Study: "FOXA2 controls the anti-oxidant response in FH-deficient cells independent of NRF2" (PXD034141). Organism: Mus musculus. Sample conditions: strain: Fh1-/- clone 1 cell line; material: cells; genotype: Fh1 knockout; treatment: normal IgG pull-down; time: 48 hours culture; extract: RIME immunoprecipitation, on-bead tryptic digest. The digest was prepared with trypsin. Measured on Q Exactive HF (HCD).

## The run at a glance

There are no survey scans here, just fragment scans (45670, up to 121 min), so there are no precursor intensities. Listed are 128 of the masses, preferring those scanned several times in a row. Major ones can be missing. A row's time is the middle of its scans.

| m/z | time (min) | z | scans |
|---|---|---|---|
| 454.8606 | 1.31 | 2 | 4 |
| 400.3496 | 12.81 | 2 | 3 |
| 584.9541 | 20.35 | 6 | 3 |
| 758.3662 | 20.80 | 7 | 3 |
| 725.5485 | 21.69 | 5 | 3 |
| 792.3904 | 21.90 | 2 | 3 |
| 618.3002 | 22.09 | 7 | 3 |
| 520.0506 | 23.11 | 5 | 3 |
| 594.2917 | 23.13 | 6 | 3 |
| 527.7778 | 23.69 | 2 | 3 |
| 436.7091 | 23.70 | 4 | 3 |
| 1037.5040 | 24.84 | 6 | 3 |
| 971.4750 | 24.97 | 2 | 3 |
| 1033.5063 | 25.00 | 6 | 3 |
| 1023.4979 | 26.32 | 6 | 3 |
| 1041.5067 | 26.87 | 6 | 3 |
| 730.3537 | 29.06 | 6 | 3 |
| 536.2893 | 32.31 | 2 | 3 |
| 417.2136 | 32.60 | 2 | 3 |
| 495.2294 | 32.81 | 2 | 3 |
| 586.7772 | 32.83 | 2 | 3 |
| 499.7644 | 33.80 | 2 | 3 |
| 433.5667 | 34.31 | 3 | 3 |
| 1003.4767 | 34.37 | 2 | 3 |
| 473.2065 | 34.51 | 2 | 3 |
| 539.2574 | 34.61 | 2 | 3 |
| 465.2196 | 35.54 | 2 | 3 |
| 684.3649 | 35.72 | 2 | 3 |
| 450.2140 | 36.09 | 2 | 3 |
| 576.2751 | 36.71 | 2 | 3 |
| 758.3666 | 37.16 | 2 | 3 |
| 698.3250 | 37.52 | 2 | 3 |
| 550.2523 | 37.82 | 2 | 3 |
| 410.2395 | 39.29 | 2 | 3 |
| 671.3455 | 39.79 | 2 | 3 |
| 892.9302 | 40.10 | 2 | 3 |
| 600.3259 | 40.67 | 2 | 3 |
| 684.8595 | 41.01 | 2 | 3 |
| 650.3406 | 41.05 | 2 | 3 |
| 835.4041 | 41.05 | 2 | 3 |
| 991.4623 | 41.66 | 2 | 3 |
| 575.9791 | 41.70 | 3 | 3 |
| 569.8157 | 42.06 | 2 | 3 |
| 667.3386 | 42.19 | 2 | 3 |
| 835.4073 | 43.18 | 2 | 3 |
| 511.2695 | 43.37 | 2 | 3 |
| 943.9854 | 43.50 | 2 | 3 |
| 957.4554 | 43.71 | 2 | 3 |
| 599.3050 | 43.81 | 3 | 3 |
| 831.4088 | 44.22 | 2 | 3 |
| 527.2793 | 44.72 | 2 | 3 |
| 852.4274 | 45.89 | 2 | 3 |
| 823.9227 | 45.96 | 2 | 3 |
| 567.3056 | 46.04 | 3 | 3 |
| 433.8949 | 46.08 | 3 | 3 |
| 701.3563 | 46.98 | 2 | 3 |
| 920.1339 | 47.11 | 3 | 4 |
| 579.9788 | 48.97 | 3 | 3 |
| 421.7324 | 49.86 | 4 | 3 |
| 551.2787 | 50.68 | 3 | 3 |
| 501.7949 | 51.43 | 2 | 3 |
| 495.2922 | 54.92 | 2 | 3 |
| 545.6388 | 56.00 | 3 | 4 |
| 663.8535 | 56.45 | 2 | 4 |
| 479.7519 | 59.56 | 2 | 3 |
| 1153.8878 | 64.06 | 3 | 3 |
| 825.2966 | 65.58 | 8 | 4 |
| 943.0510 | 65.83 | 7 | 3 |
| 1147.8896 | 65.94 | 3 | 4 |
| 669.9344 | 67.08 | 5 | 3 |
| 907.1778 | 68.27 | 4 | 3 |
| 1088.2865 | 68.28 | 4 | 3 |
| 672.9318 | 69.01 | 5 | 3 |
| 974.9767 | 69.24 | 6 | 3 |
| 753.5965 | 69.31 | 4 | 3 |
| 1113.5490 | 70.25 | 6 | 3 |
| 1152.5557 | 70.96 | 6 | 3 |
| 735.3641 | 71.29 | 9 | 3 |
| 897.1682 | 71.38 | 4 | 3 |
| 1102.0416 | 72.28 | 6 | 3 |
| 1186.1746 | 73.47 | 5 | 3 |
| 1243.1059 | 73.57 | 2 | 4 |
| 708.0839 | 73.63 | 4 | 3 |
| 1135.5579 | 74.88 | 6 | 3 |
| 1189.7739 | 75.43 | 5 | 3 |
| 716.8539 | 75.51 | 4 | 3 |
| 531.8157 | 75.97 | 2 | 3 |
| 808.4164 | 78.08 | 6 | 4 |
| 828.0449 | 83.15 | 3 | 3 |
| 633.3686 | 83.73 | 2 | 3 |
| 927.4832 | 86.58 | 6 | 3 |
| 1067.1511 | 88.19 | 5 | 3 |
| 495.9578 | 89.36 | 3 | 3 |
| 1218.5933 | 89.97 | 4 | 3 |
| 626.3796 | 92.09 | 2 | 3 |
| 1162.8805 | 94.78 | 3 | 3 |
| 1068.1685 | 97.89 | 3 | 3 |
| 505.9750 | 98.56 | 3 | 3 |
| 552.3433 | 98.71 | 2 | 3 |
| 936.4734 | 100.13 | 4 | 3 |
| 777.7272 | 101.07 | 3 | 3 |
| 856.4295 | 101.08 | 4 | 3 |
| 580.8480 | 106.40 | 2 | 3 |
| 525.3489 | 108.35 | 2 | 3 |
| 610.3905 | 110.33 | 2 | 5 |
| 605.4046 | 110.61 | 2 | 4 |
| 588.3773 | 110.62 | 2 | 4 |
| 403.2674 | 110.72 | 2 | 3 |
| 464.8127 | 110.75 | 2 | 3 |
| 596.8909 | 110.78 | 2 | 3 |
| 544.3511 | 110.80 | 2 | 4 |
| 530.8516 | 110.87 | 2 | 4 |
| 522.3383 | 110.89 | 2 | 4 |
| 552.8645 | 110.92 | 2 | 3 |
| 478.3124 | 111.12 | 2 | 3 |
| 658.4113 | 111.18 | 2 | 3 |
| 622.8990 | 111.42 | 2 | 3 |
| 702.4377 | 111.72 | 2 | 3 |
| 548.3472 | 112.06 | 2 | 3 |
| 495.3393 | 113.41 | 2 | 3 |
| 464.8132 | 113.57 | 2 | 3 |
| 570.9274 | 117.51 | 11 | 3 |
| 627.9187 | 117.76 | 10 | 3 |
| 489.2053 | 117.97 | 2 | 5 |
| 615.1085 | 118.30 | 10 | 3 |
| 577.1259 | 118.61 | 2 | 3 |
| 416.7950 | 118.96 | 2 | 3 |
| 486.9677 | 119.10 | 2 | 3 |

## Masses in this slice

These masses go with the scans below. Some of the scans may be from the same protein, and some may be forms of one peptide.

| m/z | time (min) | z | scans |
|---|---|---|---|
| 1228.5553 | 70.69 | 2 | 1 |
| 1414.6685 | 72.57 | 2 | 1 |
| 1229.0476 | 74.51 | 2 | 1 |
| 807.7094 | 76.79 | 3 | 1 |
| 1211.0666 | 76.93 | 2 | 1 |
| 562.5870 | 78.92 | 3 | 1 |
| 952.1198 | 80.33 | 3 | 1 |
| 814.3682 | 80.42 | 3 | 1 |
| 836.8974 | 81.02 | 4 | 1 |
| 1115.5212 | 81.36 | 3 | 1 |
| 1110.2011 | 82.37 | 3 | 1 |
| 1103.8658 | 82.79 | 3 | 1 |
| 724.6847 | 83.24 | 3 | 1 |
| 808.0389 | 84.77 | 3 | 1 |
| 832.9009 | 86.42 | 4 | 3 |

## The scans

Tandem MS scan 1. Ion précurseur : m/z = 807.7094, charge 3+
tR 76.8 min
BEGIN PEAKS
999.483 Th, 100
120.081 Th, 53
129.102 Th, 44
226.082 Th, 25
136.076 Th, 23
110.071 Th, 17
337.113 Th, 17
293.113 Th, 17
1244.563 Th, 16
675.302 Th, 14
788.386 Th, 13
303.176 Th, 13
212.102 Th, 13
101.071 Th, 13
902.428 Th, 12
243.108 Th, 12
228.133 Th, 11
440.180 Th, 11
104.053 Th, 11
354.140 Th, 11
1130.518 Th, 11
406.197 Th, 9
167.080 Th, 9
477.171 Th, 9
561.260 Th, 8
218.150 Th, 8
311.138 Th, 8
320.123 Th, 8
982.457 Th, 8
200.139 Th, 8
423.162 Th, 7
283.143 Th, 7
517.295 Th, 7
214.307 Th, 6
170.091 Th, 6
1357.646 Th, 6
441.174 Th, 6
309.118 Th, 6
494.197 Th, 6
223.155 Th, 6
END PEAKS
Explained peaks: imm(Q) = 101.071, imm(M) = 104.053, imm(F) = 120.081, imm(Y) = 136.076, internal-LN-CO = 200.139, internal-PN = 212.102, b2 = 226.082, internal-LN = 228.133, internal-FY-CO = 283.143, internal-YE = 293.113, y2 = 303.176, internal-FY = 311.138, b3-NH3 = 337.113, b3 = 354.140, internal-YEI = 406.197, b4-H2O = 423.162, internal-FYE = 440.180, b4 = 441.174, b5-H2O = 494.197, y4 = 561.260, y5 = 675.302, y6 = 788.386, y7 = 902.428, y8-NH3 = 982.457, y8 = 999.483, y9 = 1130.518, y10 = 1244.563, y11 = 1357.646
Candidate sequences:
* D[-18.0106]QQSAFYEILNMPNLNEEQR | 0.85
From: Immunoglobulin G-binding protein A (spa, P38507, Staphylococcus aureus), a common contaminant

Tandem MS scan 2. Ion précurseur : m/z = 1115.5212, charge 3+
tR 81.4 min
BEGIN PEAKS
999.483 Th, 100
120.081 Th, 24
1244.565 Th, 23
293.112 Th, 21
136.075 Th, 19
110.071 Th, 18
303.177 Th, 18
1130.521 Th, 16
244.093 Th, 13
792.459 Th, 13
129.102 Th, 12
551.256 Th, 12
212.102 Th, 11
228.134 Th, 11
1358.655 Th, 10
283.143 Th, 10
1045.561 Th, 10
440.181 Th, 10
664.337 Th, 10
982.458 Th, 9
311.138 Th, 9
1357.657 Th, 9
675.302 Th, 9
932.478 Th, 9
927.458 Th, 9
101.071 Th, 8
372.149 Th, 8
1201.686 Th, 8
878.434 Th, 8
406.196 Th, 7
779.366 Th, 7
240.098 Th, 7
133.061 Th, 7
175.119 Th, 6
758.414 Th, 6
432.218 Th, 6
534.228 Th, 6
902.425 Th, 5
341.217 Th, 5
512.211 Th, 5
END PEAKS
Explained peaks: imm(Q) = 101.071, imm(F) = 120.081, y1-H2O = 129.102, imm(Y) = 136.075, b2 = 244.093, b3 = 372.149, b5-H2O = 512.211, y7 = 792.459, y9-H2O = 1045.561
Candidate sequences:
* DQQSAFYEILN[+0.9840]M[+15.9949]PNLNEEQRN[+0.9840]GFIQSLK | 0.15
* DQQSAFYEILNM[+15.9949]PN[+0.9840]LNEEQRN[+0.9840]GFIQSLK | 0.15
* DQQSAFYEILNM[+15.9949]PNLN[+0.9840]EEQRN[+0.9840]GFIQSLK | 0.10
* DQQSAFYEILNM[+15.9949]PNLNEEQRN[+0.9840]GFIQSLK via the M+1 peak | 0.05
From: Immunoglobulin G-binding protein A (spa, P38507, Staphylococcus aureus), a common contaminant, if the peptide is right

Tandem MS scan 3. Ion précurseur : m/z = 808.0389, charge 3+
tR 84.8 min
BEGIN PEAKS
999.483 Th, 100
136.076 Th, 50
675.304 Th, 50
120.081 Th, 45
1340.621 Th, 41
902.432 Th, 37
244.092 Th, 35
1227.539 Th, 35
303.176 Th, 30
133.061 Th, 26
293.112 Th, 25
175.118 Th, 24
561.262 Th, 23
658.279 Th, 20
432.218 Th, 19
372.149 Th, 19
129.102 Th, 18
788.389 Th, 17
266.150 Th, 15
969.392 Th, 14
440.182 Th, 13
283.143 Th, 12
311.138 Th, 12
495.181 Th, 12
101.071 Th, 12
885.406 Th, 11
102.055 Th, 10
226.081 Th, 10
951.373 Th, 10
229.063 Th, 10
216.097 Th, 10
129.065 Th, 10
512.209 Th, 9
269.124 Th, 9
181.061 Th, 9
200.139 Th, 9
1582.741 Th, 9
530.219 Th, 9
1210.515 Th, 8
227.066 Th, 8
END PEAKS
Relative to scan 1, the neutral mass is about 0.99 Da heavier. Shared peaks include that scan's y2, y4, y5, y6, y7 and y8.
Explained peaks: imm(Q) = 101.071, imm(E) = 102.055, imm(F) = 120.081, imm(Y) = 136.076, y1 = 175.118, a2 = 216.097, b2-H2O = 226.081, b2-NH3 = 227.066, internal-N[-17.0265]M = 229.063, b2 = 244.092, internal-FY-CO = 283.143, internal-YE = 293.112, y2 = 303.176, internal-FY = 311.138, b3 = 372.149, y3 = 432.218, internal-FYE = 440.182, b5-H2O = 512.209, b5 = 530.219, y4 = 561.262, y5-NH3 = 658.279, y5 = 675.304, y6 = 788.389, y7-NH3 = 885.406, y7 = 902.432, b8-H2O = 951.373, b8 = 969.392, y8 = 999.483, y10-NH3 = 1210.515, y10 = 1227.539, y11 = 1340.621, y13 = 1582.741
Candidate sequences:
* DQQSAFYEILN[-17.0265]MPNLNEEQR | 0.75
From: Immunoglobulin G-binding protein A (spa, P38507, Staphylococcus aureus), a common contaminant, if the peptide is right

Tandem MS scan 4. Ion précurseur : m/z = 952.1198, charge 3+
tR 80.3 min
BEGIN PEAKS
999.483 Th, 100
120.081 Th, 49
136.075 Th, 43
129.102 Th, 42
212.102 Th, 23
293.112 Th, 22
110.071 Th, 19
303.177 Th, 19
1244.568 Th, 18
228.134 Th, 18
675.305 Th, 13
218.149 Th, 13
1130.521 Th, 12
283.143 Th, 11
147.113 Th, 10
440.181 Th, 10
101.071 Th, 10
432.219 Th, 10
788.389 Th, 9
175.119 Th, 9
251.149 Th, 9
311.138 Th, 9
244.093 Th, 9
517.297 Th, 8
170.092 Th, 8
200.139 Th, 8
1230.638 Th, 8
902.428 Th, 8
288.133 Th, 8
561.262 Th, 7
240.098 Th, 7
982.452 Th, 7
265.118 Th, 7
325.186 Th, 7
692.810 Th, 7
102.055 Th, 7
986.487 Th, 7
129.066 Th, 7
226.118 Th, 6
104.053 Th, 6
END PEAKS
Relative to scan 1, this peptide measures about 433.23 Da heavier. The peaks in common include scan 1's y2, y4, y5, y6, y7, y8, y9 and y10.
Explained peaks: imm(Q) = 101.071, imm(E) = 102.055, imm(M) = 104.053, imm(F) = 120.081, imm(Y) = 136.075, y1 = 175.119, internal-LN-CO = 200.139, internal-PN = 212.102, internal-LN = 228.134, internal-DQ = 244.093, internal-YE-CO = 265.118, internal-FY-CO = 283.143, b2 = 288.133, internal-YE = 293.112, y2 = 303.177, internal-FY = 311.138, internal-PNL = 325.186, y3 = 432.219, internal-FYE = 440.181, y4 = 561.262, y5 = 675.305, b11^2+ = 692.810, y6 = 788.389, y7 = 902.428, y8-NH3 = 982.452, y8 = 999.483, y9 = 1130.521, y10 = 1244.568
Candidate sequences:
* [+26.0157]-FNKDQQSAFYEILNMPNLNEEQR | 0.85
From: Immunoglobulin G-binding protein A (spa, P38507, Staphylococcus aureus), a common contaminant

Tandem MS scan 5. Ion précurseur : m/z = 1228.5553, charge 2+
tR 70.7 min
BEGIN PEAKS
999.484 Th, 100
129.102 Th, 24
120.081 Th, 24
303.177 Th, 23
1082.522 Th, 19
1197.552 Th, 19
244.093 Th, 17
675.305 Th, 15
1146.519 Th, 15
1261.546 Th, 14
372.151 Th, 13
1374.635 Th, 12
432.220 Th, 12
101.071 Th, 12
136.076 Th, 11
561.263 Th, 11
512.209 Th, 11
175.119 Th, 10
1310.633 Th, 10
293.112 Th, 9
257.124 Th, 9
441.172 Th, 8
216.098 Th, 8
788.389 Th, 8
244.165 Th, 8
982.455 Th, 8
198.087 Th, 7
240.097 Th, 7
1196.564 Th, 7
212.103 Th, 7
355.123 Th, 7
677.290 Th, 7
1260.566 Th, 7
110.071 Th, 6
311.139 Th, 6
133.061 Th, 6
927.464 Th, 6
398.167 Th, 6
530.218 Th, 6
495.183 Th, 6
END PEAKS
Relative to scan 1, this peptide measures about 34.99 Da heavier. Recurring here: scan 1's y2, y4, y5, y6 and y8.
Explained peaks: imm(Q) = 101.071, imm(F) = 120.081, imm(Y) = 136.076, y1 = 175.119, internal-PN = 212.103, a2 = 216.098, b2 = 244.093, internal-QQ = 257.124, internal-YE = 293.112, y2 = 303.177, internal-FY = 311.139, b3-NH3 = 355.123, b3 = 372.151, y3 = 432.220, b4-H2O = 441.172, b5-H2O = 512.209, b5 = 530.218, y4 = 561.263, y5 = 675.305, b6 = 677.290, y6 = 788.389, y8-NH3 = 982.455, y8 = 999.484, y9-CH4SO = 1082.522, y9 = 1146.519, y10-CH4SO = 1197.552, y10 = 1261.546, y11-CH4SO = 1310.633, y11 = 1374.635
Candidate sequences:
* DQQSAFYEILN[+0.9840]M[+15.9949]PNLNEEQR | 0.98
From: Immunoglobulin G-binding protein A (spa, P38507, Staphylococcus aureus), a common contaminant

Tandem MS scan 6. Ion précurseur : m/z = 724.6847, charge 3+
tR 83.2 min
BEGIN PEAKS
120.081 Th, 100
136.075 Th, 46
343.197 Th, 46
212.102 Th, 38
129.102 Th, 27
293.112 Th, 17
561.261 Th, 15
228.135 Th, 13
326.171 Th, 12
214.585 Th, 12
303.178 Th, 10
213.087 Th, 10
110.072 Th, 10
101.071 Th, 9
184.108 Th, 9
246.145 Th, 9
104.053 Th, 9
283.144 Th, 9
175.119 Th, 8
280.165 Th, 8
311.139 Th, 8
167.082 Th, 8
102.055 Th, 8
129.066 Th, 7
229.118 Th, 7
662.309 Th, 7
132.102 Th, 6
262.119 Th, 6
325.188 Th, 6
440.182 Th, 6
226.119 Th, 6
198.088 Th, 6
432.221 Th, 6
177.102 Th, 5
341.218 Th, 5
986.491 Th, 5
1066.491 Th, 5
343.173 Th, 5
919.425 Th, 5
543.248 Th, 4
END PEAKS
Explained peaks: imm(Q) = 101.071, imm(E) = 102.055, imm(M) = 104.053, imm(F) = 120.081, y1 = 132.102, imm(Y) = 136.075, internal-PN-CO = 184.108, internal-PN = 212.102, y2-H2O = 228.135, y2-NH3 = 229.118, y2 = 246.145, b2 = 262.119, internal-FY-CO = 283.144, internal-YE = 293.112, internal-FY = 311.139, y3-H2O = 325.188, y3-NH3 = 326.171, internal-ILN = 341.218, y3 = 343.197, internal-FYE = 440.182, b8 = 919.425, b9 = 1066.491
Candidate sequences:
* FNKDQQSAFYEILNMPNL | 0.90
From: Immunoglobulin G-binding protein A (spa, P38507, Staphylococcus aureus), a common contaminant

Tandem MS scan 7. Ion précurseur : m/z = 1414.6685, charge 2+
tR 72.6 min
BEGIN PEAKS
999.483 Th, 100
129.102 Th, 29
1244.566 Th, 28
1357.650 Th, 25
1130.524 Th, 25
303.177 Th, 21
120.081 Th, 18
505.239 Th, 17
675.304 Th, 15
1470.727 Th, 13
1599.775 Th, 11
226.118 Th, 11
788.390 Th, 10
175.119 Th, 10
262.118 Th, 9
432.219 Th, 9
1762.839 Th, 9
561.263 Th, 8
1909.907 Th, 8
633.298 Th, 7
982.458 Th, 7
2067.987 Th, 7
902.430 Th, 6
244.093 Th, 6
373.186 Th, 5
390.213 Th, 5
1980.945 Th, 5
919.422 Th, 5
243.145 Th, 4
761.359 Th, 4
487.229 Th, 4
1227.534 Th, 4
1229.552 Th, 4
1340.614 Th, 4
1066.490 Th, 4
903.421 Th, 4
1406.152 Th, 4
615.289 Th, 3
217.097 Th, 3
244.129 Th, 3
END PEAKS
Against scan 4, the neutral mass is about 26.02 Da lighter. Recurring here: that scan's y3, y4, y5, y6, y7, y8, y9 and y10. Moved by the same mass: that scan's b2 to 262.118.
Explained peaks: imm(F) = 120.081, y1 = 175.119, internal-NK = 243.145, internal-DQ = 244.093, internal-KD = 244.129, b2 = 262.118, y2 = 303.177, b3-NH3 = 373.186, b3 = 390.213, y3 = 432.219, b4-H2O = 487.229, b4 = 505.239, y4 = 561.263, b5-H2O = 615.289, b5 = 633.298, y5 = 675.304, b6 = 761.359, y6 = 788.390, y7 = 902.430, b8 = 919.422, y8-NH3 = 982.458, y8 = 999.483, b9 = 1066.490, y9 = 1130.524, y10-NH3 = 1227.534, b10 = 1229.552, y10 = 1244.566, y11 = 1357.650, precursor-NH3^2+ = 1406.152, y12 = 1470.727, y13 = 1599.775, y14 = 1762.839, y15 = 1909.907, y16 = 1980.945, y17 = 2067.987
Candidate sequences:
* FNKDQQSAFYEILNMPNLNEEQR | 0.99
From: Immunoglobulin G-binding protein A (spa, P38507, Staphylococcus aureus), a common contaminant

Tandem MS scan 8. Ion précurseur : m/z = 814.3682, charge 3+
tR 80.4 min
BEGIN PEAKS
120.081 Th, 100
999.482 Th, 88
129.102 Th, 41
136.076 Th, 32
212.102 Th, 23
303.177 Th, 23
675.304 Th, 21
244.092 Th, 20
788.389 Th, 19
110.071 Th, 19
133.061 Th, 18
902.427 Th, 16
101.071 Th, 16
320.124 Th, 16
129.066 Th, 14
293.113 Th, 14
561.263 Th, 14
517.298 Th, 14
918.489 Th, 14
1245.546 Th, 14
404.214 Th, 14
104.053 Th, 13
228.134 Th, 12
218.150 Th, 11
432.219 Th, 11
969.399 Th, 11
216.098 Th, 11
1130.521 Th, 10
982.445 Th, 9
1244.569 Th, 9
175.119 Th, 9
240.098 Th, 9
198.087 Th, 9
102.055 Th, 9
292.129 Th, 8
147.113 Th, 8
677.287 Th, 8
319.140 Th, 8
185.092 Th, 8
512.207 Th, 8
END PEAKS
Explained peaks: imm(Q) = 101.071, imm(E) = 102.055, imm(M) = 104.053, imm(F) = 120.081, imm(Y) = 136.076, y1 = 175.119, internal-PN = 212.102, a2 = 216.098, internal-NL = 228.134, b2 = 244.092, internal-YE = 293.113, y2 = 303.177, y3 = 432.219, b5-H2O = 512.207, y4 = 561.263, y5 = 675.304, b6 = 677.287, y6 = 788.389, y7 = 902.427, b8 = 969.399, y8 = 999.482, y9 = 1130.521, y10 = 1245.546
Candidate sequences:
* DQQSAFYEILN[+0.9840]MPNLNEEQR via the M+1 peak | 0.85
From: Immunoglobulin G-binding protein A (spa, P38507, Staphylococcus aureus), a common contaminant

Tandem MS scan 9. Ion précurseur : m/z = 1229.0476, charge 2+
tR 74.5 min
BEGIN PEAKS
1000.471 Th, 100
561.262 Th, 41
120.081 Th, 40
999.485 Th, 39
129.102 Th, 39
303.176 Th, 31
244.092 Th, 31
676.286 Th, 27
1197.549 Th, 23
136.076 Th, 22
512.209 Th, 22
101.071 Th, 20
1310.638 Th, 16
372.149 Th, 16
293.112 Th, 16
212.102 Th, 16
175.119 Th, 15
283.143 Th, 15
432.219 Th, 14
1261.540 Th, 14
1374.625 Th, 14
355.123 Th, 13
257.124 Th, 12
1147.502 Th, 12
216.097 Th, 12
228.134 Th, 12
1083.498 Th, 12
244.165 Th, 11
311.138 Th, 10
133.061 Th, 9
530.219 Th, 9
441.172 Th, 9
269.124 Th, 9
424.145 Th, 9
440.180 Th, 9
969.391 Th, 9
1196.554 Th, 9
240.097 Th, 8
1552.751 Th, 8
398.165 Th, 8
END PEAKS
Explained peaks: imm(Q) = 101.071, imm(F) = 120.081, imm(Y) = 136.076, y1 = 175.119, internal-PN = 212.102, a2 = 216.097, internal-LN = 228.134, b2 = 244.092, internal-QQ = 257.124, internal-FY-CO = 283.143, internal-YE = 293.112, y2 = 303.176, internal-FY = 311.138, b3-NH3 = 355.123, b3 = 372.149, y3 = 432.219, internal-FYE = 440.180, b4-H2O = 441.172, b5-H2O = 512.209, b5 = 530.219, y4 = 561.262, y5 = 676.286, b8 = 969.391, y8 = 1000.471, y9-CH4SO = 1083.498, y9 = 1147.502, precursor-CH4SO^2+ = 1196.554, y10-CH4SO = 1197.549, y10 = 1261.540, y11-CH4SO = 1310.638, y11 = 1374.625, y13-CH4SO = 1552.751
Candidate sequences:
* DQQSAFYEILNM[+15.9949]PNLN[+0.9840]EEQR via the M+1 peak | 0.75
From: Immunoglobulin G-binding protein A (spa, P38507, Staphylococcus aureus), a common contaminant, if the peptide is right

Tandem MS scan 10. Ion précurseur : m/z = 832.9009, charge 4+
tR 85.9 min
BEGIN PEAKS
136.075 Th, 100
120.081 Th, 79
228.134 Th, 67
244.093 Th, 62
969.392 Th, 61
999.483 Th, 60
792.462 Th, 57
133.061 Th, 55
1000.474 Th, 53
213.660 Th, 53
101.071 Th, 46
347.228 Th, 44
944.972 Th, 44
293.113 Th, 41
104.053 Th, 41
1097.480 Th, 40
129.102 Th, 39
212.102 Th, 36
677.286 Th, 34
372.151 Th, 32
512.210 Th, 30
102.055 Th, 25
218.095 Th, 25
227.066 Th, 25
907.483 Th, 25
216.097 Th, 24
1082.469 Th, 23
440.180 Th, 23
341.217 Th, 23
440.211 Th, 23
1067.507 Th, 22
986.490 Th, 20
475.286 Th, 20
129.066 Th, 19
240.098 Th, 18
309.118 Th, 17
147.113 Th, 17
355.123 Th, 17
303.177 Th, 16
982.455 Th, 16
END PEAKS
Explained peaks: imm(Q) = 101.071, imm(E) = 102.055, imm(M) = 104.053, imm(F) = 120.081, y1-H2O = 129.102, imm(Y) = 136.075, y1 = 147.113, a2 = 216.097, b2-NH3 = 227.066, internal-LN = 228.134, b2 = 244.093, internal-YE = 293.113, internal-ILN = 341.217, y3 = 347.228, b3-NH3 = 355.123, b3 = 372.151, internal-FYE = 440.180, internal-PN[+0.9840]LN = 440.211, y4 = 475.286, b5-H2O = 512.210, b6 = 677.286, y7 = 792.462, y8 = 907.483, y16^2+ = 944.972, b8 = 969.392, y25^3+ = 986.490, y18^2+ = 1067.507, b9 = 1082.469
Candidate sequences:
* DQQSAFYEILNMPN[+0.9840]LNEEQRN[+0.9840]GFIQSLK | 0.35
* DQQSAFYEILNMPNLN[+0.9840]EEQRN[+0.9840]GFIQSLK | 0.30
* DQQSAFYEILNMPNLNEEQ[+0.9840]RN[+0.9840]GFIQSLK | 0.15
The doubt is over which residue is modified.
From: Immunoglobulin G-binding protein A (spa, P38507, Staphylococcus aureus), a common contaminant, if the peptide is right

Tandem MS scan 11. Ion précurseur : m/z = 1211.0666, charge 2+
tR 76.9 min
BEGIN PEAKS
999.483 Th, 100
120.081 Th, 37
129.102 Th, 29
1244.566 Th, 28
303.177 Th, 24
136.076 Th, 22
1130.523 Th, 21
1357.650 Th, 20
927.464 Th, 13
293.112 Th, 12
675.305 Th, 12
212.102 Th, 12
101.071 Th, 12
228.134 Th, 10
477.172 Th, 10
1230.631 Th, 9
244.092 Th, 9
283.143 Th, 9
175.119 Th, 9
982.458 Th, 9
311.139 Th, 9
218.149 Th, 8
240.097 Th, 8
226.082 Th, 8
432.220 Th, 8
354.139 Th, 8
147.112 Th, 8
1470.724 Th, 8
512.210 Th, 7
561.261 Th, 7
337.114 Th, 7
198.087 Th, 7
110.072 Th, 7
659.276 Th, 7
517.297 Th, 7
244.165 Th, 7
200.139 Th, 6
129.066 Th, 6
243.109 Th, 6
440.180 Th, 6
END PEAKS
Same neutral mass as scan 1, in a different charge state and at about the same time. The peaks in common include scan 1's b3, y2, y4, y5, y8, y9, y10 and y11.
Explained peaks: imm(Q) = 101.071, imm(F) = 120.081, imm(Y) = 136.076, y1 = 175.119, a2 = 198.087, internal-LN-CO = 200.139, internal-PN = 212.102, b2 = 226.082, internal-LN = 228.134, internal-NE = 244.092, internal-FY-CO = 283.143, internal-YE = 293.112, y2 = 303.177, internal-FY = 311.139, b3-NH3 = 337.114, b3 = 354.139, y3 = 432.220, internal-FYE = 440.180, b5 = 512.210, y4 = 561.261, b6 = 659.276, y5 = 675.305, y8-NH3 = 982.458, y8 = 999.483, y9 = 1130.523, y10 = 1244.566, y11 = 1357.650, y12 = 1470.724
Candidate sequences:
* D[-18.0106]QQSAFYEILNMPNLNEEQR | 0.75
* DQQS[-18.0106]AFYEILNMPNLNEEQR | 0.10
The doubt is over which residue is modified.
From: Immunoglobulin G-binding protein A (spa, P38507, Staphylococcus aureus), a common contaminant, if the peptide is right

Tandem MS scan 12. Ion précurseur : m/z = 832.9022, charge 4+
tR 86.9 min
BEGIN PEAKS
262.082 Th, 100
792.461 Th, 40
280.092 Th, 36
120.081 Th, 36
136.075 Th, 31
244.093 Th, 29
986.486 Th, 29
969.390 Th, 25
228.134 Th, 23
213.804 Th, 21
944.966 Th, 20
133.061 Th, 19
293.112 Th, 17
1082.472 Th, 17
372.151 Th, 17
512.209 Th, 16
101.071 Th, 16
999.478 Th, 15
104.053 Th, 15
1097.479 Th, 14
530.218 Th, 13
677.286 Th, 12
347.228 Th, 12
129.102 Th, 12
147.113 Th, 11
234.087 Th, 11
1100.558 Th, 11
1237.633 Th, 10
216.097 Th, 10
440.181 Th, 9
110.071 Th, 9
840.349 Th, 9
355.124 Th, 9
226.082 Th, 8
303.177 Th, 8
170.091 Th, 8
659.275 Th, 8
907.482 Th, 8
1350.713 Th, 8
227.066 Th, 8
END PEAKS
Explained peaks: imm(Q) = 101.071, imm(M) = 104.053, imm(F) = 120.081, y1-H2O = 129.102, imm(Y) = 136.075, y1 = 147.113, a2 = 216.097, b2-H2O = 226.082, b2-NH3 = 227.066, internal-LN = 228.134, b2 = 244.093, internal-YE = 293.112, y3 = 347.228, b3-NH3 = 355.124, b3 = 372.151, internal-FYE = 440.181, b5-H2O = 512.209, b5 = 530.218, b6-H2O = 659.275, b6 = 677.286, y7 = 792.461, b7 = 840.349, y8 = 907.482, y16^2+ = 944.966, b8 = 969.390, y25^3+ = 986.486, b9 = 1082.472
Candidate sequences:
* DQQSAFYEILNMPNLN[+0.9840]EEQRN[+0.9840]GFIQSLK | 0.30
* DQQSAFYEILNMPN[+0.9840]LNEEQRN[+0.9840]GFIQSLK | 0.30
* DQQSAFYEILNMPNLNEEQ[+0.9840]RN[+0.9840]GFIQSLK | 0.15
The doubt is over which residue is modified.
From: Immunoglobulin G-binding protein A (spa, P38507, Staphylococcus aureus), a common contaminant, if the peptide is right

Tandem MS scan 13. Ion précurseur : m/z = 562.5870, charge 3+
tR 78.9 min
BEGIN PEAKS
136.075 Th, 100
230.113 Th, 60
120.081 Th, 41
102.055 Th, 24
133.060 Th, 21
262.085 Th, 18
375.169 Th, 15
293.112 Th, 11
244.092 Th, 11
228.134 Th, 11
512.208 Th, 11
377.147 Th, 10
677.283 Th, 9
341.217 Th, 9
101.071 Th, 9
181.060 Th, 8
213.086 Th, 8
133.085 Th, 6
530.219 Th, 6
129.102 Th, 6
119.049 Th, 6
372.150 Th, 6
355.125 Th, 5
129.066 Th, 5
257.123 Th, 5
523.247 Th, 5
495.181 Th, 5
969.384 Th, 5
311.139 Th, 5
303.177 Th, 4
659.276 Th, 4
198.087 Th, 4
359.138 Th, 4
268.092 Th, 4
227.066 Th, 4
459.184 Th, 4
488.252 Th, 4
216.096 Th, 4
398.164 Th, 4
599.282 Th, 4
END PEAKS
Relative to scan 5, the neutral mass is about 770.36 Da lighter. Shared peaks include scan 5's b2, b3, b5 and b6.
Explained peaks: imm(Q) = 101.071, imm(E) = 102.055, imm(F) = 120.081, y1 = 133.060, imm(Y) = 136.075, y2-NH3 = 213.086, a2 = 216.096, b2-NH3 = 227.066, internal-LN = 228.134, y2 = 230.113, b2 = 244.092, internal-QQ = 257.123, internal-NM[+15.9949] = 262.085, internal-YE = 293.112, internal-FY = 311.139, internal-ILN = 341.217, b3-NH3 = 355.125, y3-H2O = 359.138, b3 = 372.150, internal-LNM[+15.9949] = 375.169, y3 = 377.147, b4 = 459.184, internal-ILNM[+15.9949] = 488.252, b5-H2O = 512.208, b5 = 530.219, b6-H2O = 659.276, b6 = 677.283, b8 = 969.384
Candidate sequences:
* DQQSAFYEILNM[+15.9949]PN | 0.99
From: Immunoglobulin G-binding protein A (spa, P38507, Staphylococcus aureus), a common contaminant

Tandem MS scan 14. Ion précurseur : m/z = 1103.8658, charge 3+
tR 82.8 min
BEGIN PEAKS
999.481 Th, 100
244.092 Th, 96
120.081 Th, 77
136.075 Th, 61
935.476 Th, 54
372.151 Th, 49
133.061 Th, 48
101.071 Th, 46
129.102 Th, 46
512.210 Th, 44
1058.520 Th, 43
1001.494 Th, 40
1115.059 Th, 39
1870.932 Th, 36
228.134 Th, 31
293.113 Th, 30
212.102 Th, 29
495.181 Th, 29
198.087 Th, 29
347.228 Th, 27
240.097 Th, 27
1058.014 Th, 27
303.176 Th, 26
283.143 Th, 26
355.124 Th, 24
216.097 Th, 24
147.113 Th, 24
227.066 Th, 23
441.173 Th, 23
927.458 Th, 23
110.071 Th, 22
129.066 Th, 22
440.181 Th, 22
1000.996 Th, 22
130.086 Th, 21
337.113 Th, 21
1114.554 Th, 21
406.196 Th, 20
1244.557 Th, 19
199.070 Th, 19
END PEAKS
Explained peaks: imm(Q) = 101.071, imm(F) = 120.081, y1-H2O = 129.102, y1-NH3 = 130.086, imm(Y) = 136.075, y1 = 147.113, a2 = 216.097, b2-NH3 = 227.066, internal-LN = 228.134, b2 = 244.092, internal-YE = 293.113, y3 = 347.228, b3-NH3 = 355.124, b3 = 372.151, internal-YEI = 406.196, internal-FYE = 440.181, b4-H2O = 441.173, b5-H2O = 512.210, y16^2+ = 935.476, y17^2+ = 1000.996, y17^2+ isotope = 1001.494, y18^2+ = 1058.014, y18^2+ isotope = 1058.520, y19^2+ = 1114.554, y19^2+ isotope = 1115.059
Candidate sequences:
* DQQSAFYEILNMPN[-17.0265]LNEEQRNGFIQSLK | 0.10
* DQQSAFYEILNMPNLNEEQRN[-17.0265]GFIQSLK | 0.10
* DQQSAFYEILNMPNLN[-17.0265]EEQRNGFIQSLK | 0.10
* DQQSAFYEILNMPNLNEEQRNGFIQ[-17.0265]SLK | 0.05
The doubt is over which residue is modified.
From: Immunoglobulin G-binding protein A (spa, P38507, Staphylococcus aureus), a common contaminant, if the peptide is right

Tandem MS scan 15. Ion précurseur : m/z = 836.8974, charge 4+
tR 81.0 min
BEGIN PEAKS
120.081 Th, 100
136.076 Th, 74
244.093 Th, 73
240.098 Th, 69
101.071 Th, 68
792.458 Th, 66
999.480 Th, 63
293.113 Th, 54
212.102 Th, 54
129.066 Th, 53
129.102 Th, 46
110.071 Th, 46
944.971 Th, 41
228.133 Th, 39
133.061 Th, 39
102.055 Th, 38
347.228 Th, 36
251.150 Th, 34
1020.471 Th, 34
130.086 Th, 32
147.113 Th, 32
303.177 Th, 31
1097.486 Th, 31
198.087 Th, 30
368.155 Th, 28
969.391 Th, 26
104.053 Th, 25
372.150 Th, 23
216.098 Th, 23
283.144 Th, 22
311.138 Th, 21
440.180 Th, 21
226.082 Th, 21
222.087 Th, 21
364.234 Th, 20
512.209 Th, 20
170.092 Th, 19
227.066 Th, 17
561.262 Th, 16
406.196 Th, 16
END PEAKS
Explained peaks: imm(Q) = 101.071, imm(E) = 102.055, imm(M) = 104.053, imm(F) = 120.081, y1-H2O = 129.102, y1-NH3 = 130.086, imm(Y) = 136.076, y1 = 147.113, a2 = 216.098, b2-H2O = 226.082, b2-NH3 = 227.066, b2 = 244.093, y3 = 347.228, b3 = 372.150, internal-YEI = 406.196, internal-FYE = 440.180, b5-H2O = 512.209, y7 = 792.458, y16^2+ = 944.971, b8 = 969.391
Candidate sequences:
* DQQSAFYEILNM[+15.9949]PN[+0.9840]LNEEQRN[+0.9840]GFIQSLK | 0.30
* DQQSAFYEILNM[+15.9949]PNLN[+0.9840]EEQRN[+0.9840]GFIQSLK | 0.25
* DQQSAFYEILNM[+15.9949]PNLNEEQ[+0.9840]RN[+0.9840]GFIQSLK | 0.15
* DQQSAFYEILNM[+15.9949]PNLNEEQRN[+0.9840]GFIQ[+0.9840]SLK | 0.05
The doubt is over which residue is modified.
From: Immunoglobulin G-binding protein A (spa, P38507, Staphylococcus aureus), a common contaminant, if the peptide is right

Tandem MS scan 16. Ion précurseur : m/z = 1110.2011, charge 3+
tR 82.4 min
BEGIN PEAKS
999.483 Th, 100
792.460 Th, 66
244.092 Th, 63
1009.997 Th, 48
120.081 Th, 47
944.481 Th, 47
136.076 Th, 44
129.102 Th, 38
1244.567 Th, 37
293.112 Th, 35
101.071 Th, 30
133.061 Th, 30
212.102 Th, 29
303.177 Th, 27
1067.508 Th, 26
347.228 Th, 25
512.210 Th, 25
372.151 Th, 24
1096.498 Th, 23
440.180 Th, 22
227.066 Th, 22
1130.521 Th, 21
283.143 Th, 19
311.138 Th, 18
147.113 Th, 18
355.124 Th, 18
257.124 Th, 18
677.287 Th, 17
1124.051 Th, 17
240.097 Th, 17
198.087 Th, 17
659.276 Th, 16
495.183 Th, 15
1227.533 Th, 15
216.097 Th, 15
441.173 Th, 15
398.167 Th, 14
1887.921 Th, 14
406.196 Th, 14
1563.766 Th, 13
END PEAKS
Relative to scan 5, the neutral mass is about 872.49 Da heavier. The peaks in common include scan 5's b2, b3 and b6.
Explained peaks: imm(Q) = 101.071, imm(F) = 120.081, y1-H2O = 129.102, imm(Y) = 136.076, y1 = 147.113, internal-PN = 212.102, a2 = 216.097, b2-NH3 = 227.066, b2 = 244.092, internal-QQ = 257.124, internal-FY-CO = 283.143, internal-YE = 293.112, internal-FY = 311.138, y3 = 347.228, b3-NH3 = 355.124, b3 = 372.151, internal-YEI = 406.196, internal-FYE = 440.180, b4-H2O = 441.173, b5-H2O = 512.210, b6-H2O = 659.276, b6 = 677.287, y7 = 792.460, y16^2+ = 944.481, y17^2+ = 1009.997, y18^2+ = 1067.508, y19^2+ = 1124.051, y13 = 1563.766, y16 = 1887.921
Candidate sequences:
* DQQSAFYEILN[+0.9840]MPNLNEEQRN[+0.9840]GFIQSLK | 0.80
From: Immunoglobulin G-binding protein A (spa, P38507, Staphylococcus aureus), a common contaminant, if the peptide is right

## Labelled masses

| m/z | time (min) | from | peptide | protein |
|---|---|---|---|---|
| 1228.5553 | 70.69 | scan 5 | DQQSAFYEILN[+0.9840]M[+15.9949]PNLNEEQR | spa of Staphylococcus aureus, a contaminant |
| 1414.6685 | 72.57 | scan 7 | FNKDQQSAFYEILNMPNLNEEQR | spa of Staphylococcus aureus, a contaminant |
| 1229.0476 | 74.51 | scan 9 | DQQSAFYEILNM[+15.9949]PNLN[+0.9840]EEQR via the M+1 peak (uncertain) | spa of Staphylococcus aureus, a contaminant, if the peptide is right |
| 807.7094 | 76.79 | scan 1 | D[-18.0106]QQSAFYEILNMPNLNEEQR | spa of Staphylococcus aureus, a contaminant |
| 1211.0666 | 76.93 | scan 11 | D[-18.0106]QQSAFYEILNMPNLNEEQR (uncertain) | spa of Staphylococcus aureus, a contaminant, if the peptide is right |
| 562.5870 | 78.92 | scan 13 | DQQSAFYEILNM[+15.9949]PN | spa of Staphylococcus aureus, a contaminant |
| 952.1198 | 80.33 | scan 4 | [+26.0157]-FNKDQQSAFYEILNMPNLNEEQR | spa of Staphylococcus aureus, a contaminant |
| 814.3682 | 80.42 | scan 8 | DQQSAFYEILN[+0.9840]MPNLNEEQR via the M+1 peak | spa of Staphylococcus aureus, a contaminant |
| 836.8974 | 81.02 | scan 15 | DQQSAFYEILNM[+15.9949]PN[+0.9840]LNEEQRN[+0.9840]GFIQSLK (only a guess) | spa of Staphylococcus aureus, a contaminant, if the peptide is right |
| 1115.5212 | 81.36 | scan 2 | DQQSAFYEILN[+0.9840]M[+15.9949]PNLNEEQRN[+0.9840]GFIQSLK (only a guess) | spa of Staphylococcus aureus, a contaminant, if the peptide is right |
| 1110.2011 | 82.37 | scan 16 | DQQSAFYEILN[+0.9840]MPNLNEEQRN[+0.9840]GFIQSLK (uncertain) | spa of Staphylococcus aureus, a contaminant, if the peptide is right |
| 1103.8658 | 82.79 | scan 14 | DQQSAFYEILNMPN[-17.0265]LNEEQRNGFIQSLK (only a guess) | spa of Staphylococcus aureus, a contaminant, if the peptide is right |
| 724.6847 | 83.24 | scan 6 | FNKDQQSAFYEILNMPNL | spa of Staphylococcus aureus, a contaminant |
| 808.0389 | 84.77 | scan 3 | DQQSAFYEILN[-17.0265]MPNLNEEQR (uncertain) | spa of Staphylococcus aureus, a contaminant, if the peptide is right |
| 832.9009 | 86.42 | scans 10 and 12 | DQQSAFYEILNMPN[+0.9840]LNEEQRN[+0.9840]GFIQSLK (only a guess) | spa of Staphylococcus aureus, a contaminant, if the peptide is right |

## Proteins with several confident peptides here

- Scans 1, 4, 5, 6, 7, 8 and 13: 4 peptides of Immunoglobulin G-binding protein A (spa, P38507, Staphylococcus aureus), a common contaminant. These scans cover residues 100-122 of its 508 residues. Scans 2, 3, 9, 10, 11, 12, 14, 15 and 16 may belong here too.